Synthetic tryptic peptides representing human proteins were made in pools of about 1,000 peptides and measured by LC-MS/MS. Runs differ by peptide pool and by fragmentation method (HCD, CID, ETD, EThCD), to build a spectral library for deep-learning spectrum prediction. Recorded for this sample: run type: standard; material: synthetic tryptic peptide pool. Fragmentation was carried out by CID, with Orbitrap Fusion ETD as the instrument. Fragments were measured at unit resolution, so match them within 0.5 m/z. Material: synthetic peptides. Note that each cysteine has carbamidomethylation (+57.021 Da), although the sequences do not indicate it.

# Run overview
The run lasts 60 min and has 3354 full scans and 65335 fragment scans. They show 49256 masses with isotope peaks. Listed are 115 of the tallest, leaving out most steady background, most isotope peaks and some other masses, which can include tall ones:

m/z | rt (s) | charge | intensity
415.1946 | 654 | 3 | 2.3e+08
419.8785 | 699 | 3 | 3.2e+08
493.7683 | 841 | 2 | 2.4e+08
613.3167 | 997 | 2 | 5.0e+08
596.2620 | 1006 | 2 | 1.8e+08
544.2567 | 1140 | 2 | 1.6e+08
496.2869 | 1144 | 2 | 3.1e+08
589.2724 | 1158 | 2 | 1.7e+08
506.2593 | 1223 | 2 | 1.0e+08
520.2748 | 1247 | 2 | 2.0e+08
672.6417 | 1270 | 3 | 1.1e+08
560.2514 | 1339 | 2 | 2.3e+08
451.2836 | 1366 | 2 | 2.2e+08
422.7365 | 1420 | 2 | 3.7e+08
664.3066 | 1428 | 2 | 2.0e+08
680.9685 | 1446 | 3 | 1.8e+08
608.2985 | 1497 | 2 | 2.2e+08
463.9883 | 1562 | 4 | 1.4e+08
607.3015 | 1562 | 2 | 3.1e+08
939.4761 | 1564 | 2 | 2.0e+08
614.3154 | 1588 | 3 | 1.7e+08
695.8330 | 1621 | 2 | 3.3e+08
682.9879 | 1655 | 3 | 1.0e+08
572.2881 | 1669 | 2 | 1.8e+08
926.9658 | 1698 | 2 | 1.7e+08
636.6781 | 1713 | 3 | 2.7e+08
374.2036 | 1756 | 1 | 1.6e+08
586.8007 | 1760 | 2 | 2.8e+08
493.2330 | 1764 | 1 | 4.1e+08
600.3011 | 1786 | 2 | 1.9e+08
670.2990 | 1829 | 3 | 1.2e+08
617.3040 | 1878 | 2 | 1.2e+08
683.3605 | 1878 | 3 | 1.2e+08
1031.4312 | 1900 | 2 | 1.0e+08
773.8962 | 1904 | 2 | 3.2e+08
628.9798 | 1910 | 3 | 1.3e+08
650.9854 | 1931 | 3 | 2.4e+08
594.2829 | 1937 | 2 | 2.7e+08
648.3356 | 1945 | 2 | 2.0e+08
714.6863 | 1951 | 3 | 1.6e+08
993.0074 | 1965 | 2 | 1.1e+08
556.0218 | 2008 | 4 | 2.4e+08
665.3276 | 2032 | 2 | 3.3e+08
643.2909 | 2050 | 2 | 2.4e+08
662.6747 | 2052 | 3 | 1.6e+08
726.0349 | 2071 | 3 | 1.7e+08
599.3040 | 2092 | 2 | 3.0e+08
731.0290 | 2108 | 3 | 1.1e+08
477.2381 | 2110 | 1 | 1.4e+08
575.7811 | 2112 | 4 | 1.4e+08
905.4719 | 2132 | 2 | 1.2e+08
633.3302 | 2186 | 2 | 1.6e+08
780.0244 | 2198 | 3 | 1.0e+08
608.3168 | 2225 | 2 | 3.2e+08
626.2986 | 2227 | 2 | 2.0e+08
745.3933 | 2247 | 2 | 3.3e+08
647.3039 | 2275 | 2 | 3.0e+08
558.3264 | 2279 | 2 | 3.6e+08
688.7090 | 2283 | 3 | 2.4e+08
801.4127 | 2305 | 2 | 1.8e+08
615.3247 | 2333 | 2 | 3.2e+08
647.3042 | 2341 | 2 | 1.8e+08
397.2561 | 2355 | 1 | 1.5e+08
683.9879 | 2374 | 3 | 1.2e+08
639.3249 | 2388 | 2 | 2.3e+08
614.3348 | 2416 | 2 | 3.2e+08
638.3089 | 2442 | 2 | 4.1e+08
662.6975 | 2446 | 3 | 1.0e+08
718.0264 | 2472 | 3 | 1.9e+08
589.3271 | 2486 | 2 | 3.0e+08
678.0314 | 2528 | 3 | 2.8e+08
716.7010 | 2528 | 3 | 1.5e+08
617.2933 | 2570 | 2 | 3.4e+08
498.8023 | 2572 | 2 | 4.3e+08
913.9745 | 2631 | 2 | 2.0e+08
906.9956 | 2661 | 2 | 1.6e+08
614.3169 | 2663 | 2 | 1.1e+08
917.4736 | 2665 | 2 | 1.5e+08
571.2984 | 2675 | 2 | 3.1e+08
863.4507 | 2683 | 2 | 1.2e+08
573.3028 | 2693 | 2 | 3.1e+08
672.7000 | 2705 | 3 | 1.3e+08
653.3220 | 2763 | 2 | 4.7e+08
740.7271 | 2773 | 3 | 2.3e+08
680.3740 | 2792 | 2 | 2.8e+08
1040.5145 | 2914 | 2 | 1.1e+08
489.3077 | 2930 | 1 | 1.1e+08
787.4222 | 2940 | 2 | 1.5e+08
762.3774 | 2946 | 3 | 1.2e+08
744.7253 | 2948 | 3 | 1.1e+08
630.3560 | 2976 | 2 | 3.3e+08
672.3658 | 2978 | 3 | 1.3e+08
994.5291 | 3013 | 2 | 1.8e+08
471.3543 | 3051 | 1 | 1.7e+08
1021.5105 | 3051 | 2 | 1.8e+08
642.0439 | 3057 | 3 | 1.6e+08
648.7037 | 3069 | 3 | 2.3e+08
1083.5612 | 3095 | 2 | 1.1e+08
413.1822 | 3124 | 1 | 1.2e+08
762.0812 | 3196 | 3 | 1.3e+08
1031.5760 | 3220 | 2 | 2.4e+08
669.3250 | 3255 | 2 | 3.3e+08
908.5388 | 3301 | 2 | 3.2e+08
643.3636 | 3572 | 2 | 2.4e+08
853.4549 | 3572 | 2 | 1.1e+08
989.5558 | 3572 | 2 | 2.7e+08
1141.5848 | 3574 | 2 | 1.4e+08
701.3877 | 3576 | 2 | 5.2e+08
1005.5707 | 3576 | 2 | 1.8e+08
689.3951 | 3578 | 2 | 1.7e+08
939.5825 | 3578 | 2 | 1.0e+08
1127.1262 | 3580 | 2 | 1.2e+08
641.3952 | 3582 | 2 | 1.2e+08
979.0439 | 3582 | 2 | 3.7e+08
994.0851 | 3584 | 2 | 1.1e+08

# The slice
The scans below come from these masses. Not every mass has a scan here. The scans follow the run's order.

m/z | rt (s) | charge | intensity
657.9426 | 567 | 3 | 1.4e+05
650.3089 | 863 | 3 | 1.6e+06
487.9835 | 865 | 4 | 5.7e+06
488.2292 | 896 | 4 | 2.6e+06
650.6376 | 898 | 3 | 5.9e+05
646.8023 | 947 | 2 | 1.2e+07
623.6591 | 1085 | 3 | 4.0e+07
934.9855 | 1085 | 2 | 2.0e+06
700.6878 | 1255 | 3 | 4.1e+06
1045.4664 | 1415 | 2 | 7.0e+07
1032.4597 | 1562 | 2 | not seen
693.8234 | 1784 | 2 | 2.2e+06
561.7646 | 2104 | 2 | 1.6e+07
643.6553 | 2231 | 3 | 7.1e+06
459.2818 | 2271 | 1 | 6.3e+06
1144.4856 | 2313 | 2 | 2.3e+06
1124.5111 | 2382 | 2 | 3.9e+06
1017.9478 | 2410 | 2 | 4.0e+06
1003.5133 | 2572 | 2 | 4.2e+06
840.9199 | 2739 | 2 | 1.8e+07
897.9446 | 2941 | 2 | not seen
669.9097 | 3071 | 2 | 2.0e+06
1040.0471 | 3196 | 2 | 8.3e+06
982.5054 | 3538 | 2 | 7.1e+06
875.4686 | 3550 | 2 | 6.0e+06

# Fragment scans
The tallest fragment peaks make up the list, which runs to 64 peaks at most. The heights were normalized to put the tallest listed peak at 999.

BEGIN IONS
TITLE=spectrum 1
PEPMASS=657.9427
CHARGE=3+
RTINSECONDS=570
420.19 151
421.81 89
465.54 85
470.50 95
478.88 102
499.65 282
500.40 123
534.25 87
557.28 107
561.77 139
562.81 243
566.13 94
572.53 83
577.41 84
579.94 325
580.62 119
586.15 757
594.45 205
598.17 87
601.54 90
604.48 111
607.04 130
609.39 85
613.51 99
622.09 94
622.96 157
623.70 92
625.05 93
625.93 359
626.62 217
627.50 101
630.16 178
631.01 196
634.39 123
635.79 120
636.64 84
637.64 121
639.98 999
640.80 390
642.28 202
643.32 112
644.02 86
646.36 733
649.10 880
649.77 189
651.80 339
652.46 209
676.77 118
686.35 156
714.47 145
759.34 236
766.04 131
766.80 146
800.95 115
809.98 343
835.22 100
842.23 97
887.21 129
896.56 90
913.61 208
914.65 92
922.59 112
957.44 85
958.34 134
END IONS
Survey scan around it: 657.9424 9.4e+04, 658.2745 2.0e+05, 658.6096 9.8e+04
Labelled peaks: 420.19 (y_4), 557.28 (y_5), 759.34 (y_7), 809.98 (y_14²⁺), 842.23 (b_7), 421.81 (b_7²⁺), 957.44 (b_8), 686.35 (y_12²⁺ or a_6)
Candidates, best first:
1. EHSSCLQDQQSDHSGEK (confidence 0.99)

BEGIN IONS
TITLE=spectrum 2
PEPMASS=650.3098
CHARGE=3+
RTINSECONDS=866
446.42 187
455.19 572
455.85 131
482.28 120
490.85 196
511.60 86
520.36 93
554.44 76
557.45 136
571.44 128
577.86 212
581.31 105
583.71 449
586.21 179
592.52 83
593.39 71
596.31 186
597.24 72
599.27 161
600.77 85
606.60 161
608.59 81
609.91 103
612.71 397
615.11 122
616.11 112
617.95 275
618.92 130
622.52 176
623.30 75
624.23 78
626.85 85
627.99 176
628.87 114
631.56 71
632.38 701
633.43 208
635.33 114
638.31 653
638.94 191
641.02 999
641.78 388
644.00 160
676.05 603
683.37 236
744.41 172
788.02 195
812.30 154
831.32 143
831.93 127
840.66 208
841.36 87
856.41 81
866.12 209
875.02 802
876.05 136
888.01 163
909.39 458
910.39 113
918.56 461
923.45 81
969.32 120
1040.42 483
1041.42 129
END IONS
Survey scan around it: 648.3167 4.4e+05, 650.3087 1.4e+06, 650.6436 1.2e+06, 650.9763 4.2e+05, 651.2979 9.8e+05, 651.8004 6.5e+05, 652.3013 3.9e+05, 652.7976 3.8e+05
Labelled peaks: 482.28 (y_4), 596.31 (y_5), 683.37 (y_6), 812.30 (y_7), 909.39 (y_8), 455.19 (y_8²⁺), 490.85 (y_9²⁺), 676.05 (y_13²⁺), 744.41 (y_14²⁺), 788.02 (y_15²⁺), 831.32 (y_16²⁺), 875.02 (y_17²⁺), 583.71 (y_17³⁺), 918.56 (y_18²⁺), 612.71 (y_18³⁺), 599.27 (b_6), 969.32 (b_10), 1040.42 (b_11), 888.01 (b_18²⁺), 597.24 (y_5+i), 910.39 (y_8+i), 1041.42 (b_11+i)
Candidates, best first:
1. LSSSSHPGSEAPESNGLHR (confidence 0.99)

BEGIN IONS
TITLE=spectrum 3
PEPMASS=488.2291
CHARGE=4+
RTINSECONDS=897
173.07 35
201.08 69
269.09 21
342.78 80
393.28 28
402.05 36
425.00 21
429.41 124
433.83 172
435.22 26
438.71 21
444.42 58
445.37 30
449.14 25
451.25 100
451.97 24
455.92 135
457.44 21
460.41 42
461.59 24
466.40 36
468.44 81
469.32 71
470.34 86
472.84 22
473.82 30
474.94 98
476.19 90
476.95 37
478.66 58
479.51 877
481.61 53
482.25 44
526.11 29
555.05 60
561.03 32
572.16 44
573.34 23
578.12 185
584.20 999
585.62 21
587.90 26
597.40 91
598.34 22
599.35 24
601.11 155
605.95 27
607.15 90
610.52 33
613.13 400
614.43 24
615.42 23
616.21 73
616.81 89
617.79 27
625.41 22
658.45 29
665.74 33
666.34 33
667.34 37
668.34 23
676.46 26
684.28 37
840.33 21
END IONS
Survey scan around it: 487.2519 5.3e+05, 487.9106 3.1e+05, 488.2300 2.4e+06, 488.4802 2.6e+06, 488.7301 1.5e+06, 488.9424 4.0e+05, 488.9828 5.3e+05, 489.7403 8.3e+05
Against scan 2, the neutral mass is about 0.98 Da heavier. The peaks in common include scan 2's y_13²⁺, y_17³⁺ and y_18³⁺.
Labelled peaks: 597.40 (y_5), 684.28 (y_6), 342.78 (y_6²⁺), 455.92 (y_8²⁺), 676.46 (y_13²⁺), 451.25 (y_13³⁺), 584.20 (y_17³⁺), 613.13 (y_18³⁺), 201.08 (b_2), 840.33 (b_9), 666.34 (y_6-H2O), 578.12 (y_17-H2O³⁺), 476.19 (b_10-H2O²⁺), 173.07 (a_2), 598.34 (y_5+i)
Candidates, best first:
1. LSSSSHPGSEAPESN(deam)GLHR (confidence 0.98)

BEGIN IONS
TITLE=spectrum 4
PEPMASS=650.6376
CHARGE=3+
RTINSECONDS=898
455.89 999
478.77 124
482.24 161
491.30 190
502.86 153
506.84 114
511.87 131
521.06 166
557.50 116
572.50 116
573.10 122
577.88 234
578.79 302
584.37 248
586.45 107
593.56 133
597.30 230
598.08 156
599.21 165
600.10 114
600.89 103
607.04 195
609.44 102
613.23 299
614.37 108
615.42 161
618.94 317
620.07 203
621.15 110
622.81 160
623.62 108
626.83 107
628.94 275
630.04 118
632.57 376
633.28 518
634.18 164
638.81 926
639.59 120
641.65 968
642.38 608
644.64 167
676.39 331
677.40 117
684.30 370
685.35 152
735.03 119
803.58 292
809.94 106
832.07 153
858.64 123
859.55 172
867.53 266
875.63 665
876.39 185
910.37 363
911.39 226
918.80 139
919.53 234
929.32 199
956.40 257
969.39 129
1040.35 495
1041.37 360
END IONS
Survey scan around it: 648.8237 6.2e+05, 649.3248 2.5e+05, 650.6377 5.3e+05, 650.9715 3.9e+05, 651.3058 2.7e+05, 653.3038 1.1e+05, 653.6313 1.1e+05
Same neutral mass as scan 3, at another charge and at about the same time. The peaks in common include that scan's y_5, y_6, y_8²⁺ and y_13²⁺.
Labelled peaks: 482.24 (y_4), 597.30 (y_5), 684.30 (y_6), 910.37 (y_8), 455.89 (y_8²⁺), 491.30 (y_9²⁺), 676.39 (y_13²⁺), 832.07 (y_16²⁺), 875.63 (y_17²⁺), 918.80 (y_18²⁺), 969.39 (b_10), 1040.35 (b_11), 735.03 (b_15²⁺), 599.21 (b_6 or y_11²⁺), 685.35 (y_6+i), 911.39 (y_8+i), 1041.37 (b_11+i)
Candidates, best first:
1. LSSSSHPGSEAPESN(deam)GLHR (confidence 0.98)

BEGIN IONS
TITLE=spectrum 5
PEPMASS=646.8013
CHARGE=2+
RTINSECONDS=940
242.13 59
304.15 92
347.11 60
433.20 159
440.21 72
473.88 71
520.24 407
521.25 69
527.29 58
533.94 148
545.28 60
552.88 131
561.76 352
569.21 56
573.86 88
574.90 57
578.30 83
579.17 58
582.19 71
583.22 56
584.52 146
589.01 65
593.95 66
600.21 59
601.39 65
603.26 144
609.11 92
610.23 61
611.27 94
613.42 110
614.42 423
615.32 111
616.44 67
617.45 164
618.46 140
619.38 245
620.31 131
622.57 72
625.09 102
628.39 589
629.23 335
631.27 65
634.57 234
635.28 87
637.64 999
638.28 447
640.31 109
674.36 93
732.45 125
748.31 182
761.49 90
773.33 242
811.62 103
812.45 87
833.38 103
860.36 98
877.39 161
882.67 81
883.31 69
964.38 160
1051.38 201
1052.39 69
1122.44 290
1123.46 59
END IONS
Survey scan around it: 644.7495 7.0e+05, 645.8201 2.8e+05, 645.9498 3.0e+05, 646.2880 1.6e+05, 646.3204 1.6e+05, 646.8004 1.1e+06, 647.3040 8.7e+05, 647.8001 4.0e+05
Labelled peaks: 304.15 (y_2), 433.20 (y_3), 520.24 (y_4), 619.38 (y_5), 748.31 (y_6), 877.39 (y_7), 964.38 (y_8), 1051.38 (y_9), 1122.44 (y_10), 561.76 (y_10²⁺), 611.27 (y_11²⁺), 242.13 (b_3), 545.28 (b_6), 674.36 (b_7), 773.33 (b_8), 860.36 (b_9), 601.39 (y_5-H2O), 552.88 (y_10-H2O²⁺), 527.29 (b_6-H2O), 637.64 (precursor-H2O²⁺), 521.25 (y_4+i), 620.31 (y_5+i), 1052.39 (y_9+i), 1123.46 (y_10+i)
Candidates, best first:
1. AVASSEEVSEER (confidence 0.99)

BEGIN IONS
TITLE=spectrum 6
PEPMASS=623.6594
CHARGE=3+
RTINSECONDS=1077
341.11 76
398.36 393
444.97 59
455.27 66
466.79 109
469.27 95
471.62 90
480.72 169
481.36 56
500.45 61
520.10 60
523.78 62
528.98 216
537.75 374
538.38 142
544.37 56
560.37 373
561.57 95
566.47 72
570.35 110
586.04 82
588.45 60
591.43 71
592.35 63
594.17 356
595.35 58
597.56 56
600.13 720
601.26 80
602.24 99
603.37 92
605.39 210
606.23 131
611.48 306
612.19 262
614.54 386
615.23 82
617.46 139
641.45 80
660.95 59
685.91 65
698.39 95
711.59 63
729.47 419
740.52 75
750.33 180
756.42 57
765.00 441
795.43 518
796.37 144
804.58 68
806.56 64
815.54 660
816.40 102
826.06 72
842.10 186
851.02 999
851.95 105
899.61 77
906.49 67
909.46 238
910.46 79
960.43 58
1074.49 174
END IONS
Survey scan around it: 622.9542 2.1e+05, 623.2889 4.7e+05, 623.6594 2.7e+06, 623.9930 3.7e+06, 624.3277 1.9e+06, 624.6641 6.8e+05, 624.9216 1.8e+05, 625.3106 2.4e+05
Labelled peaks: 469.27 (y_4), 570.35 (y_5), 698.39 (y_7), 795.43 (y_8), 398.36 (y_8²⁺), 909.46 (y_9), 455.27 (y_9²⁺), 560.37 (y_11²⁺), 685.91 (y_13²⁺), 729.47 (y_14²⁺), 765.00 (y_15²⁺), 815.54 (y_16²⁺), 851.02 (y_17²⁺), 899.61 (y_18²⁺), 600.13 (y_18³⁺), 341.11 (b_4), 750.33 (b_8), 960.43 (b_10), 480.72 (b_10²⁺), 1074.49 (b_11), 537.75 (b_11²⁺), 614.54 (b_13²⁺), 842.10 (y_17-H2O²⁺), 528.98 (b_11-H2O²⁺), 796.37 (y_8+i), 910.46 (y_9+i)
Candidates, best first:
1. APATASNHPLNPGATPQPK (confidence 0.99)

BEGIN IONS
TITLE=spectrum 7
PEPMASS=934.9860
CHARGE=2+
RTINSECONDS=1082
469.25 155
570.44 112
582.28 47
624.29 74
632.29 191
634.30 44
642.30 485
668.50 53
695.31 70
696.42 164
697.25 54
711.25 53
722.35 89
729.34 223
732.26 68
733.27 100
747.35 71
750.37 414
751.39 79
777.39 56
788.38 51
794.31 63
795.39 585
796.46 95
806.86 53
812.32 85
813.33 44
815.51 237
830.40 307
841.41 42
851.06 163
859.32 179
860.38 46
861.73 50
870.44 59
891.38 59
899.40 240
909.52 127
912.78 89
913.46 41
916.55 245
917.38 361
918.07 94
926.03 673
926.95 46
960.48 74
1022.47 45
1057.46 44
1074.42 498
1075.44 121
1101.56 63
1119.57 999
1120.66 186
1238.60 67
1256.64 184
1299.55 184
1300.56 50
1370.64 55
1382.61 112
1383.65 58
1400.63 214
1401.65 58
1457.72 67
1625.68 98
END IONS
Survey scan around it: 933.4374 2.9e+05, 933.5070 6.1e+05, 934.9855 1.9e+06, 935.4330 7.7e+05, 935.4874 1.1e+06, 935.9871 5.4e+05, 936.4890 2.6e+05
Same neutral mass as scan 6, at another charge and at about the same time. Shared peaks include scan 6's y_4, y_5, y_8, y_9, y_14²⁺, y_16²⁺, y_17²⁺ and y_18²⁺.
Labelled peaks: 469.25 (y_4), 570.44 (y_5), 795.39 (y_8), 909.52 (y_9), 1022.47 (y_10), 1119.57 (y_11), 1256.64 (y_12), 1370.64 (y_13), 1457.72 (y_14), 729.34 (y_14²⁺), 815.51 (y_16²⁺), 851.06 (y_17²⁺), 899.40 (y_18²⁺), 750.37 (b_8), 960.48 (b_10), 1074.42 (b_11), 1299.55 (b_14), 1400.63 (b_15), 1625.68 (b_17), 624.29 (y_6-NH3), 777.39 (y_8-H2O), 891.38 (y_9-H2O), 1101.56 (y_11-H2O), 1238.60 (y_12-H2O), 732.26 (b_8-H2O), 733.27 (b_8-NH3), 830.40 (b_9-NH3), 1057.46 (b_11-NH3), 1382.61 (b_15-H2O), 722.35 (a_8), 926.03 (precursor-H2O²⁺), 751.39 (b_8+i), 796.46 (y_8+i), 1075.44 (b_11+i), 1120.66 (y_11+i), 1300.56 (b_14+i), 1401.65 (b_15+i)
Candidates, best first:
1. APATASNHPLNPGATPQPK (confidence 0.99)

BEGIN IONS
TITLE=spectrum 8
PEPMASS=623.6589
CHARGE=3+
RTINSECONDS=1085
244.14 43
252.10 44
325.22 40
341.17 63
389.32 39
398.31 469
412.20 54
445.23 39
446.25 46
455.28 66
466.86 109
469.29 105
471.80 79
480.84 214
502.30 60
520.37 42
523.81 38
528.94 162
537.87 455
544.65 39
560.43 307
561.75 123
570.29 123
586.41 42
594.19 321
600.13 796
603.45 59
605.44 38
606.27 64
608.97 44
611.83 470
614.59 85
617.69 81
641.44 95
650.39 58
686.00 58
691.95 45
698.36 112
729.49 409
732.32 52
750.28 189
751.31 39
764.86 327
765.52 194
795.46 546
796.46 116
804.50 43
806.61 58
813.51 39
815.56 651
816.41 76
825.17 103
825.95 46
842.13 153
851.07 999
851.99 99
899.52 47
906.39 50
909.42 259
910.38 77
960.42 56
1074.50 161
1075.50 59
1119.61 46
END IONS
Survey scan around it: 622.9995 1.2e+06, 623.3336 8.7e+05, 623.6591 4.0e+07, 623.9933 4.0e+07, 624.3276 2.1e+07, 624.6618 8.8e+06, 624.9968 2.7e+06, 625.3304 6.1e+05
Same precursor as scan 6 and at about the same time. Recurring here: scan 6's y_11²⁺, y_13²⁺, y_14²⁺, y_15²⁺, y_16²⁺, y_17²⁺, y_18²⁺ and y_18³⁺.
Labelled peaks: 244.14 (y_2), 469.29 (y_4), 570.29 (y_5), 698.36 (y_7), 795.46 (y_8), 398.31 (y_8²⁺), 909.42 (y_9), 455.28 (y_9²⁺), 1119.61 (y_11), 560.43 (y_11²⁺), 686.00 (y_13²⁺), 729.49 (y_14²⁺), 764.86 (y_15²⁺), 815.56 (y_16²⁺), 851.07 (y_17²⁺), 899.52 (y_18²⁺), 600.13 (y_18³⁺), 341.17 (b_4), 412.20 (b_5), 750.28 (b_8), 960.42 (b_10), 480.84 (b_10²⁺), 1074.50 (b_11), 537.87 (b_11²⁺), 586.41 (b_12²⁺), 614.59 (b_13²⁺), 650.39 (b_14²⁺), 813.51 (b_17²⁺), 446.25 (y_9-H2O²⁺), 842.13 (y_17-H2O²⁺), 732.32 (b_8-H2O), 528.94 (b_11-H2O²⁺), 641.44 (y_6 or b_14-H2O²⁺), 617.69 (precursor-H2O³⁺), 751.31 (b_8+i), 796.46 (y_8+i), 910.38 (y_9+i), 1075.50 (b_11+i)
Candidates, best first:
1. APATASNHPLNPGATPQPK (confidence 0.99)

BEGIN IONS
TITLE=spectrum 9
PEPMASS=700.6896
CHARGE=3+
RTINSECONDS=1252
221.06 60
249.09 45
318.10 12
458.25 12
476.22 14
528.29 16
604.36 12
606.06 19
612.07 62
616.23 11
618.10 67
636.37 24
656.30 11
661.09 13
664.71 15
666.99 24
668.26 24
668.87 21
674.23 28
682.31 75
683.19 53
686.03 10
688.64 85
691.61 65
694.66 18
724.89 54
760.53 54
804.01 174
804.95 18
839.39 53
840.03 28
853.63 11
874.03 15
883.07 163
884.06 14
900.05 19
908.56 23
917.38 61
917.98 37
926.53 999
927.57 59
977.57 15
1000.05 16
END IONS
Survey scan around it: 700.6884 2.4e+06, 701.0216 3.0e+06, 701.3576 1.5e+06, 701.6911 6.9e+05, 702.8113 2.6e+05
Labelled peaks: no assignments
Candidates, best first: no reliable match

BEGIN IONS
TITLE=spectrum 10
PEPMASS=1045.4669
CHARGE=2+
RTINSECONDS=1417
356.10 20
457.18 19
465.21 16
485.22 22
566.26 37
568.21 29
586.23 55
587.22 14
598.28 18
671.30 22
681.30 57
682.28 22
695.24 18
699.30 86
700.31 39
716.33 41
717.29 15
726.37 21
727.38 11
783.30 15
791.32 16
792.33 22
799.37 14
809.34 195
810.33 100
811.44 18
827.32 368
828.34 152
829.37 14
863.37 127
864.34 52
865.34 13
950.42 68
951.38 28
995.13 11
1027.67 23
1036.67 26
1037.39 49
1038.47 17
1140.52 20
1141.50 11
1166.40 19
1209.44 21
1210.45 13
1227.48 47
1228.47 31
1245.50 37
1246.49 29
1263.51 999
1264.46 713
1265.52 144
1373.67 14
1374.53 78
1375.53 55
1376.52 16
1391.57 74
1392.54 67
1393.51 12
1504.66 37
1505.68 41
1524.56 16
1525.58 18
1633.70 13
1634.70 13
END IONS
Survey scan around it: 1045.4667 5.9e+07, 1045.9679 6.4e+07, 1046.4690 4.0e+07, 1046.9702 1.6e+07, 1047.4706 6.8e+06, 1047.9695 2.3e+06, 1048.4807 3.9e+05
Labelled peaks: 465.21 (y_4), 566.26 (y_5), 695.24 (y_6), 863.37 (y_8), 950.42 (y_9), 1037.39 (y_10), 1263.51 (y_12), 1391.57 (y_13), 1504.66 (y_14), 457.18 (b_4), 586.23 (b_5), 699.30 (b_6), 827.32 (b_7), 1140.52 (b_10), 1227.48 (b_11), 1245.50 (y_12-H2O), 1374.53 (y_13-NH3), 568.21 (b_5-H2O), 681.30 (b_6-H2O), 809.34 (b_7-H2O), 1209.44 (b_11-H2O), 671.30 (a_6), 1036.67 (precursor-H2O²⁺), 587.22 (b_5+i), 700.31 (b_6+i), 828.34 (b_7+i), 864.34 (y_8+i), 951.38 (y_9+i), 1038.47 (y_10+i), 1141.50 (b_10+i), 1228.47 (b_11+i), 1264.46 (y_12+i), 1375.53 (y_13-NH3+i), 1392.54 (y_13+i), 1505.68 (y_14+i)
Candidates, best first:
1. TPEEELQPESSPAETSACK (confidence 0.99)

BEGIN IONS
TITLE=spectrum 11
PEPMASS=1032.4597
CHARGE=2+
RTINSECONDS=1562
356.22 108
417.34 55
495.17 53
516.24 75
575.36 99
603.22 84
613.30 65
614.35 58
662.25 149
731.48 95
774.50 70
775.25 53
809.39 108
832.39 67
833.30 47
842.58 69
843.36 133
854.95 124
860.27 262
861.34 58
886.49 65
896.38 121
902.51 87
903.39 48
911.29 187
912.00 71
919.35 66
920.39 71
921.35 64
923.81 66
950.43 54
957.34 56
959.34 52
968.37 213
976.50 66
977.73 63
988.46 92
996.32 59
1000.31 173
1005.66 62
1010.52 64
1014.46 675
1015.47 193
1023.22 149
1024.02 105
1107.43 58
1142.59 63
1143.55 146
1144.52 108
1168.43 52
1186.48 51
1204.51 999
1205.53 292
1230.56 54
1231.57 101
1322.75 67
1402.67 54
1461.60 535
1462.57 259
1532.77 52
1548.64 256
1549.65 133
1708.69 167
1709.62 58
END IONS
Labelled peaks: 417.34 (y_4), 575.36 (y_6), 662.25 (y_7), 809.39 (y_8), 896.38 (y_9), 1010.52 (y_10), 1107.43 (y_11), 1204.51 (y_12), 1461.60 (y_14), 731.48 (y_14²⁺), 1548.64 (y_15), 1708.69 (y_16), 854.95 (y_16²⁺), 911.29 (y_17²⁺), 356.22 (b_3), 516.24 (b_4), 603.22 (b_5), 860.27 (b_7), 957.34 (b_8), 1168.43 (b_10), 1402.67 (b_12), 1186.48 (y_12-H2O), 902.51 (y_17-H2O²⁺), 843.36 (b_7-NH3), 832.39 (a_7), 1023.22 (precursor-H2O²⁺), 861.34 (b_7+i), 1205.53 (y_12+i), 1462.57 (y_14+i), 1549.65 (y_15+i), 1709.62 (y_16+i)
Candidates, best first:
1. NQICSPCPPNSFSSAGGQR (confidence 0.99)

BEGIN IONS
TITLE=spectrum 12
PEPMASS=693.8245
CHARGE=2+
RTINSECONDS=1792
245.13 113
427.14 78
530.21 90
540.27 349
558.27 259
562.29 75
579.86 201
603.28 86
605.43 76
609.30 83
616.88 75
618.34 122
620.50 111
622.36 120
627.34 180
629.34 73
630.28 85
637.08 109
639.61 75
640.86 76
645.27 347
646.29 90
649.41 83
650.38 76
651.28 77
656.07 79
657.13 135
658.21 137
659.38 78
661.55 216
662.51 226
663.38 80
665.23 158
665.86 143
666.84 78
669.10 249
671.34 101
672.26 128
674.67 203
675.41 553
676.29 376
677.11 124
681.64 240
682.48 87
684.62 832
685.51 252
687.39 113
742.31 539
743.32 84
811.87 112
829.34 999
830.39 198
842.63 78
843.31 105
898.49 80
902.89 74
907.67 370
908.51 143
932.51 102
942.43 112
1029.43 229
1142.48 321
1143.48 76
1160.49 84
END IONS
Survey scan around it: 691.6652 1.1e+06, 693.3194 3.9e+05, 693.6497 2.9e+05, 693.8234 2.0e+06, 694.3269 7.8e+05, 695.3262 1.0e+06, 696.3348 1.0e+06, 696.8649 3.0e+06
Labelled peaks: 245.13 (y_2), 742.31 (y_6), 829.34 (y_7), 942.43 (y_8), 1029.43 (y_9), 579.86 (y_10²⁺), 558.27 (b_5), 898.49 (b_8), 1142.48 (b_10), 427.14 (b_4-H2O), 540.27 (b_5-H2O), 530.21 (a_5), 645.27 (y_5 or b_6), 684.62 (precursor-H2O²⁺), 743.32 (y_6+i), 830.39 (y_7+i), 1143.48 (b_10+i)
Candidates, best first:
1. DLESLSPREDPE (confidence 0.99)

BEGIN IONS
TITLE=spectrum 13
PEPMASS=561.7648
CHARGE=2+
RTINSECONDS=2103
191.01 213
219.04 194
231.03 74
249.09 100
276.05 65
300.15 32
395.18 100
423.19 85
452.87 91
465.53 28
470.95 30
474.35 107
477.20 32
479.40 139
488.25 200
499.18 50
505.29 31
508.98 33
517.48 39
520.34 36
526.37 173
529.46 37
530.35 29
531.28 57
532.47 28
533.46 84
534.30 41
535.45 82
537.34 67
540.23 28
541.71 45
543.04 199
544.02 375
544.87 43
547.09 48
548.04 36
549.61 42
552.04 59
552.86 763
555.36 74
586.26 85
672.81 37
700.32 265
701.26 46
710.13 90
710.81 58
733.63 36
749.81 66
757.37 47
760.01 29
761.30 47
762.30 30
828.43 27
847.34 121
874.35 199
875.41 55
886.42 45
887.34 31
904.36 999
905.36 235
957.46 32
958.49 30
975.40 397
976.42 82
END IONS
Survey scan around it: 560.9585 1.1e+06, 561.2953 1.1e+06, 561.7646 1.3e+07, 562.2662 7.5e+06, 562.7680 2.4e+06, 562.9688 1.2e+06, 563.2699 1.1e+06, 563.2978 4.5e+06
Labelled peaks: 249.09 (y_2), 499.18 (y_4), 586.26 (y_5), 700.32 (y_6), 847.34 (y_7), 904.36 (y_8), 452.87 (y_8²⁺), 526.37 (y_9²⁺), 219.04 (b_2), 276.05 (b_3), 423.19 (b_4), 537.34 (b_5), 761.30 (b_7), 874.35 (b_8), 975.40 (b_9), 488.25 (b_9²⁺), 231.03 (y_2-H2O), 886.42 (y_8-H2O), 957.46 (b_9-H2O), 191.01 (a_2), 395.18 (a_4), 552.86 (precursor-H2O²⁺), 701.26 (y_6+i), 762.30 (b_7+i), 875.41 (b_8+i), 905.36 (y_8+i), 976.42 (b_9+i)
Candidates, best first:
1. AFGFNSHLTE (confidence 0.99)

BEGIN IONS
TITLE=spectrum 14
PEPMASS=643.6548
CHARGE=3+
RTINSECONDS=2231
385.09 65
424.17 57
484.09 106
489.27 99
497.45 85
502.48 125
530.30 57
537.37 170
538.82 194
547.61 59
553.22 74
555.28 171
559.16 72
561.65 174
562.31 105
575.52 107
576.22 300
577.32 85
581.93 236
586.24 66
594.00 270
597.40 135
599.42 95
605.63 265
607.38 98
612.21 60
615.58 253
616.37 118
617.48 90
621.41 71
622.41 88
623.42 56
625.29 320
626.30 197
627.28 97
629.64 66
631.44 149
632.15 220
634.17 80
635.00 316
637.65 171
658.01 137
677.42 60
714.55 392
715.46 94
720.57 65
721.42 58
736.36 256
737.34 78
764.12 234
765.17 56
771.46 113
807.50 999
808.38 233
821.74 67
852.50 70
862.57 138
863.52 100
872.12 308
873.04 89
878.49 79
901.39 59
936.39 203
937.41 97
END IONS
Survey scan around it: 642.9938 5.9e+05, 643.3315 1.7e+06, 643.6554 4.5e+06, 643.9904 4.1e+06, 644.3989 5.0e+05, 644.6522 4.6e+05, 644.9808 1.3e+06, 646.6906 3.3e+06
Labelled peaks: 489.27 (y_4), 576.22 (y_5), 736.36 (y_6), 936.39 (y_8), 594.00 (y_10²⁺), 658.01 (y_11²⁺), 714.55 (y_12²⁺), 764.12 (y_13²⁺), 872.12 (y_15²⁺), 497.45 (b_9²⁺), 677.42 (b_12²⁺), 597.40 (b_11²⁺ or b_6-H2O), 807.50 (y_7 or y_14²⁺), 577.32 (y_5+i), 737.34 (y_6+i), 937.41 (y_8+i)
Candidates, best first:
1. DAESVLKHLEACSSVQR (confidence 0.99)

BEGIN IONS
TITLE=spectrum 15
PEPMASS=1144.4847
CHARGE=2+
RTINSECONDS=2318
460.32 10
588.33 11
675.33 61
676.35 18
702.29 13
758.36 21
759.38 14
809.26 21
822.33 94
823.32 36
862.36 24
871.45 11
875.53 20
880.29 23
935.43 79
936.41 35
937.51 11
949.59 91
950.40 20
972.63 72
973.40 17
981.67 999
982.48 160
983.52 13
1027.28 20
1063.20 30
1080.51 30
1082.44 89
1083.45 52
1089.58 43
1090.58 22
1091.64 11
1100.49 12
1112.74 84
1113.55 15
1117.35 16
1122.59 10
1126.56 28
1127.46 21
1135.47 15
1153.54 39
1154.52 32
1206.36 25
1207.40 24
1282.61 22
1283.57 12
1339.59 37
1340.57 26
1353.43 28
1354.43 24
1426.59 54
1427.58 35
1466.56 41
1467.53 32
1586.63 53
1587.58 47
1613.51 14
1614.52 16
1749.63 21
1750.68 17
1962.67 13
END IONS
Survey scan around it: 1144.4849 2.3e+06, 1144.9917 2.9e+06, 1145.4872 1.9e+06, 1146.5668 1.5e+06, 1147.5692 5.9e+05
Labelled peaks: 588.33 (y_5), 675.33 (y_6), 822.33 (y_7), 935.43 (y_8), 1082.44 (y_9), 1153.54 (y_10), 1282.61 (y_11), 1339.59 (y_12), 1426.59 (y_13), 1586.63 (y_14), 1749.63 (y_15), 875.53 (y_15²⁺), 981.67 (y_17²⁺), 1063.20 (y_18²⁺), 862.36 (b_6), 1206.36 (b_10), 1353.43 (b_11), 1466.56 (b_12), 1117.35 (b_9-H2O), 676.35 (y_6+i), 823.32 (y_7+i), 936.41 (y_8+i), 1083.45 (y_9+i), 1154.52 (y_10+i), 1283.57 (y_11+i), 1340.57 (y_12+i), 1354.43 (b_11+i), 1427.58 (y_13+i), 1467.53 (b_12+i), 1587.58 (y_14+i), 1750.68 (y_15+i)
Candidates, best first:
1. YYPDYCSGEAFIM(ox)SQDVAR (confidence 0.99)

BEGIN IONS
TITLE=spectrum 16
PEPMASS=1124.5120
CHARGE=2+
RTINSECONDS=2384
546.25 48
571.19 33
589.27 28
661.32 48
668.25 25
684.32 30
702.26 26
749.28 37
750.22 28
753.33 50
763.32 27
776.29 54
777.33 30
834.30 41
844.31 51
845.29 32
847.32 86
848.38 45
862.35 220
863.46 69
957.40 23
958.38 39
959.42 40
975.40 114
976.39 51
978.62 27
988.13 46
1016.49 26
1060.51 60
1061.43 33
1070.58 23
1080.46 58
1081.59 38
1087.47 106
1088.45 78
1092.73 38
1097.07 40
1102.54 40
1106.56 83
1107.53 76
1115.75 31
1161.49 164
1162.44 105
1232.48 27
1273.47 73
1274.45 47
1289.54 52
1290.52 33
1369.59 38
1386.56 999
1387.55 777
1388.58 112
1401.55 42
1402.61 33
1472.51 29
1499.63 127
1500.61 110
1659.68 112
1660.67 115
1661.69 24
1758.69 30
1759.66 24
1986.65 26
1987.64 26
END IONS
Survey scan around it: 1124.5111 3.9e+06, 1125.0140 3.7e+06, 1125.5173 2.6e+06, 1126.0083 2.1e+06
Labelled peaks: 546.25 (y_5), 661.32 (y_6), 776.29 (y_7), 847.32 (y_8), 975.40 (y_9), 1161.49 (y_10), 1232.48 (y_11), 1289.54 (y_12), 1386.56 (y_13), 1499.63 (y_14), 1659.68 (y_15), 1758.69 (y_16), 988.13 (y_18²⁺), 589.27 (b_5), 749.28 (b_6), 862.35 (b_7), 959.42 (b_8), 1016.49 (b_9), 1087.47 (b_10), 1273.47 (b_11), 1401.55 (b_12), 1472.51 (b_13), 957.40 (y_9-H2O), 958.38 (y_9-NH3), 1369.59 (y_13-NH3), 571.19 (b_5-H2O), 844.31 (b_7-H2O), 834.30 (a_7), 777.33 (y_7+i), 848.38 (y_8+i), 863.46 (b_7+i), 976.39 (y_9+i), 1088.45 (b_10+i), 1162.44 (y_10+i), 1274.45 (b_11+i), 1290.52 (y_12+i), 1387.55 (y_13+i), 1402.61 (b_12+i), 1500.61 (y_14+i), 1660.67 (y_15+i), 1759.66 (y_16+i)
Candidates, best first:
1. LCSEVCLPGAWQADDNAVSR (confidence 0.99)

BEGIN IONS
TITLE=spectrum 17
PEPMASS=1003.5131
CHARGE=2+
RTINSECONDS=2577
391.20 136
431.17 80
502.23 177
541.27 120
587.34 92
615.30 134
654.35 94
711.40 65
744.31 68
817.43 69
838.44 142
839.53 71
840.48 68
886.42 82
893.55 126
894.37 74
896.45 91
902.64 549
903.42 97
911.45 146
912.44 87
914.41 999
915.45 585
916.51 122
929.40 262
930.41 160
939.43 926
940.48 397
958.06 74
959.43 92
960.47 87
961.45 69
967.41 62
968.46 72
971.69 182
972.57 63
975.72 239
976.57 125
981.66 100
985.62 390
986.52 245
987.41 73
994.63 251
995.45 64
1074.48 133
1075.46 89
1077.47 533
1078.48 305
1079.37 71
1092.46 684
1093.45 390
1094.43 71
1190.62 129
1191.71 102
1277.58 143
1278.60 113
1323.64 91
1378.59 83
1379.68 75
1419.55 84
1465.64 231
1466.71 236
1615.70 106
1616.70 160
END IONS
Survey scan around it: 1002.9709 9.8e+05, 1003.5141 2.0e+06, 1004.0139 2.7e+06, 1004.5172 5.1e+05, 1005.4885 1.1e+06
Labelled peaks: 391.20 (y_3), 587.34 (y_5), 817.43 (y_7), 914.41 (y_8), 1077.47 (y_9), 1190.62 (y_10), 1277.58 (y_11), 1378.59 (y_12), 1465.64 (y_13), 902.64 (y_16²⁺), 541.27 (b_5), 929.40 (b_9), 1092.46 (b_10), 1419.55 (b_13), 1615.70 (b_15), 896.45 (y_8-H2O), 893.55 (y_16-H2O²⁺), 711.40 (b_7-H2O), 911.45 (b_9-H2O), 1074.48 (b_10-H2O), 994.63 (precursor-H2O²⁺), 912.44 (b_9-H2O+i), 915.45 (y_8+i), 930.41 (b_9+i), 1078.48 (y_9+i), 1093.45 (b_10+i), 1191.71 (y_10+i), 1278.60 (y_11+i), 1379.68 (y_12+i), 1466.71 (y_13+i)
Candidates, best first:
1. SDPQISTSLYPETPVPFK (confidence 0.99)

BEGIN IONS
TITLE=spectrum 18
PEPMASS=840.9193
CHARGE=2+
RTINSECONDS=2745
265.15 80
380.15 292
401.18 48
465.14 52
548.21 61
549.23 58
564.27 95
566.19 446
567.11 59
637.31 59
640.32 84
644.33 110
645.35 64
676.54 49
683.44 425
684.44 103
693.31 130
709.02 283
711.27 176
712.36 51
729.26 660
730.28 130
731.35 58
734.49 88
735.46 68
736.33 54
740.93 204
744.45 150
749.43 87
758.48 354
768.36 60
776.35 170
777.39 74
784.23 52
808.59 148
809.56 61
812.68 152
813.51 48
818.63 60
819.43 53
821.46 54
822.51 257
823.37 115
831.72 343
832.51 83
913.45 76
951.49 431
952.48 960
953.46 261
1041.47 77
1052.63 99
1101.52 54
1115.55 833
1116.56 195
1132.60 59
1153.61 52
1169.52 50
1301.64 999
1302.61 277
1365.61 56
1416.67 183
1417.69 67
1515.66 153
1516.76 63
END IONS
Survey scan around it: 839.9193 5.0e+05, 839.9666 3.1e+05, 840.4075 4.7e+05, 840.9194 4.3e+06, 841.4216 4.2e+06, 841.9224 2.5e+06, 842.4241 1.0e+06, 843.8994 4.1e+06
Labelled peaks: 265.15 (y_2), 380.15 (y_3), 566.19 (y_4), 729.26 (y_5), 913.45 (y_7), 1041.47 (y_8), 1169.52 (y_9), 1365.61 (y_11), 683.44 (y_11²⁺), 740.93 (y_12²⁺), 640.32 (b_6), 768.36 (b_7), 952.48 (b_9), 1115.55 (b_10), 1301.64 (b_11), 1416.67 (b_12), 709.02 (b_12²⁺), 1515.66 (b_13), 758.48 (b_13²⁺), 548.21 (y_4-H2O), 711.27 (y_5-H2O), 821.46 (b_8-H2O), 831.72 (precursor-H2O²⁺), 567.11 (y_4+i), 712.36 (y_5-H2O+i), 730.28 (y_5+i), 953.46 (b_9+i), 1116.56 (b_10+i), 1302.61 (b_11+i), 1417.69 (b_12+i), 1516.76 (b_13+i)
Candidates, best first:
1. SLDPVQKALYWDVM(ox) (confidence 0.99)

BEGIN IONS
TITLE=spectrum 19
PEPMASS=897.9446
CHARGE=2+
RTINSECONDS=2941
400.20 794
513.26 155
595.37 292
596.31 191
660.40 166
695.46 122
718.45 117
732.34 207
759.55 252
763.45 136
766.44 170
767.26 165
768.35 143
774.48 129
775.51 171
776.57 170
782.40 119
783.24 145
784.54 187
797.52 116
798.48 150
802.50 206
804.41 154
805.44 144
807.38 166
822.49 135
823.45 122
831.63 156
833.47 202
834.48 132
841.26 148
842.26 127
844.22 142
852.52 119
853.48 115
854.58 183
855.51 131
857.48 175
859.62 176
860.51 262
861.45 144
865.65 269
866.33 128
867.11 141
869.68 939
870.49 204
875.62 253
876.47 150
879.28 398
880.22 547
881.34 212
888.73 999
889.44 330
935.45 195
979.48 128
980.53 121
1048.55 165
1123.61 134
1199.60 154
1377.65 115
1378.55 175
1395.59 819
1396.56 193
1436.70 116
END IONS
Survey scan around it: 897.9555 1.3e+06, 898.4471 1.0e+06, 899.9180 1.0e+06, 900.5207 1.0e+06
Labelled peaks: 400.20 (y_3), 513.26 (y_4), 660.40 (y_5), 807.38 (y_6), 935.45 (y_7), 1048.55 (y_8), 1436.70 (y_12), 860.51 (b_8), 1395.59 (b_12), 1377.65 (b_12-H2O), 1378.55 (b_12-NH3), 888.73 (precursor-H2O²⁺), 861.45 (b_8+i), 1396.56 (b_12+i)
Candidates, best first:
1. QMVSSDVLQM(ox)FLPQR (confidence 0.99)

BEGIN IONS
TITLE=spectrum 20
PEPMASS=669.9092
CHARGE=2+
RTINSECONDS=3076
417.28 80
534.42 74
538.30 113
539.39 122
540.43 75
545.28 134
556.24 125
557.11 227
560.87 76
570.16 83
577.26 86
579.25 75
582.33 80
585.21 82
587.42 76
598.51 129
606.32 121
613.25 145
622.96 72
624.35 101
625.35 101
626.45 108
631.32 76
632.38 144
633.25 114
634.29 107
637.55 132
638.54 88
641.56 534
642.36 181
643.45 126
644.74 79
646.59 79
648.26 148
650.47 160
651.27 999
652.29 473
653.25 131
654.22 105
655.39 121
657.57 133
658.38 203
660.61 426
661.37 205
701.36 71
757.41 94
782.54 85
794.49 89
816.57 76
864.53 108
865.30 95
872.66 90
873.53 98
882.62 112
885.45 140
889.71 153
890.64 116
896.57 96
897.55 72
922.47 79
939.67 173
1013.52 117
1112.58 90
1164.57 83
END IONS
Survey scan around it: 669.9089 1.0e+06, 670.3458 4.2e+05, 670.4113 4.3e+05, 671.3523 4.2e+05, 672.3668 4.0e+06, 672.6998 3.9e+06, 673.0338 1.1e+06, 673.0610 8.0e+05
Labelled peaks: 417.28 (y_3), 545.28 (y_4), 658.38 (y_5), 757.41 (y_6), 885.45 (y_7), 1013.52 (y_8), 1112.58 (y_9), 557.11 (y_9²⁺), 582.33 (b_5), 794.49 (b_7), 922.47 (b_8), 1164.57 (b_10), 660.61 (precursor-H2O²⁺)
Candidates, best first:
1. LIVQQVLQELR (confidence 0.99)

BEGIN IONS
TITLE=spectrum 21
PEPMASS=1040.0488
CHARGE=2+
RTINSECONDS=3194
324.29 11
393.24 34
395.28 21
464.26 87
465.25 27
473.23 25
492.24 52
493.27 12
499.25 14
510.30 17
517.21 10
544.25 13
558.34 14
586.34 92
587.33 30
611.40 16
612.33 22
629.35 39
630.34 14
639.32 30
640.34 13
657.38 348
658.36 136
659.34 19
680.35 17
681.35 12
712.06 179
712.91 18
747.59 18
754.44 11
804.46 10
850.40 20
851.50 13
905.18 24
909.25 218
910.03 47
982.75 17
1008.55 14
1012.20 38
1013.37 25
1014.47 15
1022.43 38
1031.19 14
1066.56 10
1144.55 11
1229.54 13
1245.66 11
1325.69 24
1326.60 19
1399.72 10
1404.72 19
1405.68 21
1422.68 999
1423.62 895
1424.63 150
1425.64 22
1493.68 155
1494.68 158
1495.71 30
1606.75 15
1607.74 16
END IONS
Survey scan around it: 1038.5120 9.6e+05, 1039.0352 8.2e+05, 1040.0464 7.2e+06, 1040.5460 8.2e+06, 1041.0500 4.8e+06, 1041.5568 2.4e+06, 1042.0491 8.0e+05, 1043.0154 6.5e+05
Labelled peaks: 680.35 (y_5), 850.40 (y_7), 1325.69 (y_11), 1422.68 (y_12), 712.06 (y_12²⁺), 1493.68 (y_13), 909.25 (y_16²⁺), 473.23 (b_4), 586.34 (b_5), 657.38 (b_6), 1066.56 (b_10), 1399.72 (b_13), 1405.68 (y_12-NH3), 639.32 (b_6-H2O), 629.35 (a_6), 587.33 (b_5+i), 640.34 (b_6-H2O+i), 658.36 (b_6+i), 1326.60 (y_11+i), 1423.62 (y_12+i), 1494.68 (y_13+i)
Candidates, best first:
1. DFPLLAPPTNYGLYEQLK (confidence 0.99)

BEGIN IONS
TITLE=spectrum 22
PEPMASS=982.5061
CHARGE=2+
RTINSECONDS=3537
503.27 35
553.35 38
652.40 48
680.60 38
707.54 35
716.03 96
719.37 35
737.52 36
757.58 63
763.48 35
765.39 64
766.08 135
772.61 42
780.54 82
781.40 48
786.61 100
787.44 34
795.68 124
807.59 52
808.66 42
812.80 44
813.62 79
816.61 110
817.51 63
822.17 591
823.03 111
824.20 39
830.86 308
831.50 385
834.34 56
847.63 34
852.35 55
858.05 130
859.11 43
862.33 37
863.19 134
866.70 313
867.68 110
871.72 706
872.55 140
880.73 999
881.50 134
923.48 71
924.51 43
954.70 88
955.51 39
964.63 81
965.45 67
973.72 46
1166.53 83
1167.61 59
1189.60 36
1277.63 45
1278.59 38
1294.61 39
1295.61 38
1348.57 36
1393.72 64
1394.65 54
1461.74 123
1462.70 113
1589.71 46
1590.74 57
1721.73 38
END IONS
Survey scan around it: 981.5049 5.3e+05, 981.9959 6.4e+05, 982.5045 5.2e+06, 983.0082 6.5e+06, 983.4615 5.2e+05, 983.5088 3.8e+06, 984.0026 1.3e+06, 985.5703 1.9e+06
Labelled peaks: 503.27 (y_4), 866.70 (y_7), 923.48 (y_8), 1166.53 (y_10), 1294.61 (y_11), 1393.72 (y_12), 1348.57 (b_13), 1461.74 (b_14), 1589.71 (b_15), 795.68 (b_15²⁺), 830.86 (b_16²⁺), 880.73 (b_17²⁺), 1277.63 (y_11-NH3), 553.35 (b_6-H2O), 652.40 (b_7-H2O), 780.54 (b_8-H2O), 786.61 (b_15-H2O²⁺), 973.72 (precursor-H2O²⁺), 924.51 (y_8+i), 1167.61 (y_10+i), 1278.59 (y_11-NH3+i), 1295.61 (y_11+i), 1394.65 (y_12+i), 1462.70 (b_14+i), 1590.74 (b_15+i)
Candidates, best first:
1. TEGPSVVQGWGHLLQAVW (confidence 0.99)

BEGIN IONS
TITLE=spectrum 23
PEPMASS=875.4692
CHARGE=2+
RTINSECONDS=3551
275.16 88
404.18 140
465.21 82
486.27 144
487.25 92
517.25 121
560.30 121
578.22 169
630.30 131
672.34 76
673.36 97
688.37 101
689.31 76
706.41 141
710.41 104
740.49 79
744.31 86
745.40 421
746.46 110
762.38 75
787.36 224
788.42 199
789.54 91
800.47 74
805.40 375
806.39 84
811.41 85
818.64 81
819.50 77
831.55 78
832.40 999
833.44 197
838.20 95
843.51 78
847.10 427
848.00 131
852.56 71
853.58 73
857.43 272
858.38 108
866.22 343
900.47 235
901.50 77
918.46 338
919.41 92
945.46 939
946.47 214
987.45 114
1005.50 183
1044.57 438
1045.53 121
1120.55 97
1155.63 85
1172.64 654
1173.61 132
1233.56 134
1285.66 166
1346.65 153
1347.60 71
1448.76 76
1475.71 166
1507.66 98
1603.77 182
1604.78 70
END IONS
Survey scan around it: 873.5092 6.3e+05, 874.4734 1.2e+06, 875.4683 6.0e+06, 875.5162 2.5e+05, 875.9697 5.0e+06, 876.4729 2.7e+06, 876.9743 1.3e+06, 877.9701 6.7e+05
Labelled peaks: 275.16 (y_3), 404.18 (y_4), 517.25 (y_5), 630.30 (y_6), 745.40 (y_7), 832.40 (y_8), 945.46 (y_9), 1044.57 (y_10), 1172.64 (y_11), 1285.66 (y_12), 1448.76 (y_13), 465.21 (b_4), 578.22 (b_5), 706.41 (b_6), 805.40 (b_7), 918.46 (b_8), 1005.50 (b_9), 1120.55 (b_10), 1233.56 (b_11), 1346.65 (b_12), 1475.71 (b_13), 1603.77 (b_15), 1155.63 (y_11-NH3), 560.30 (b_5-H2O), 688.37 (b_6-H2O), 787.36 (b_7-H2O), 900.47 (b_8-H2O), 987.45 (b_9-H2O), 866.22 (precursor-H2O²⁺), 746.46 (y_7+i), 806.39 (b_7+i), 833.44 (y_8+i), 919.41 (b_8+i), 946.47 (y_9+i), 1045.53 (y_10+i), 1173.61 (y_11+i), 1347.60 (b_12+i), 1604.78 (b_15+i)
Candidates, best first:
1. ATEYIQVLSDLLEGAK (confidence 0.99)

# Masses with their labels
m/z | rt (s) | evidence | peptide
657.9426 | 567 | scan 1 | EHSSCLQDQQSDHSGEK
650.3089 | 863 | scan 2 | LSSSSHPGSEAPESNGLHR
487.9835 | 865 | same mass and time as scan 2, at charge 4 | LSSSSHPGSEAPESNGLHR
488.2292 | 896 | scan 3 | LSSSSHPGSEAPESN(deam)GLHR
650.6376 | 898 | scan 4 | LSSSSHPGSEAPESN(deam)GLHR
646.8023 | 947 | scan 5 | AVASSEEVSEER
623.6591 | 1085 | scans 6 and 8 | APATASNHPLNPGATPQPK
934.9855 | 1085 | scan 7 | APATASNHPLNPGATPQPK
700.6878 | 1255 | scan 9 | unlabelled
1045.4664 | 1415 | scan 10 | TPEEELQPESSPAETSACK
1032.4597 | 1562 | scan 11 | NQICSPCPPNSFSSAGGQR
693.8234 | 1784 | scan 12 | DLESLSPREDPE
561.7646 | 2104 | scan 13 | AFGFNSHLTE
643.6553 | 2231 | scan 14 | DAESVLKHLEACSSVQR
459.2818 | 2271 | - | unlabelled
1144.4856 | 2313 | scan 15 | YYPDYCSGEAFIM(ox)SQDVAR
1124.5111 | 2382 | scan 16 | LCSEVCLPGAWQADDNAVSR
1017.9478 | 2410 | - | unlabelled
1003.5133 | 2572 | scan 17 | SDPQISTSLYPETPVPFK
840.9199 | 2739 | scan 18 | SLDPVQKALYWDVM(ox)
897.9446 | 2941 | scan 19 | QMVSSDVLQM(ox)FLPQR
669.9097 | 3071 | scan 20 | LIVQQVLQELR
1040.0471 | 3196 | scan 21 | DFPLLAPPTNYGLYEQLK
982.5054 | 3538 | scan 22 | TEGPSVVQGWGHLLQAVW
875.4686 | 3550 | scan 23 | ATEYIQVLSDLLEGAK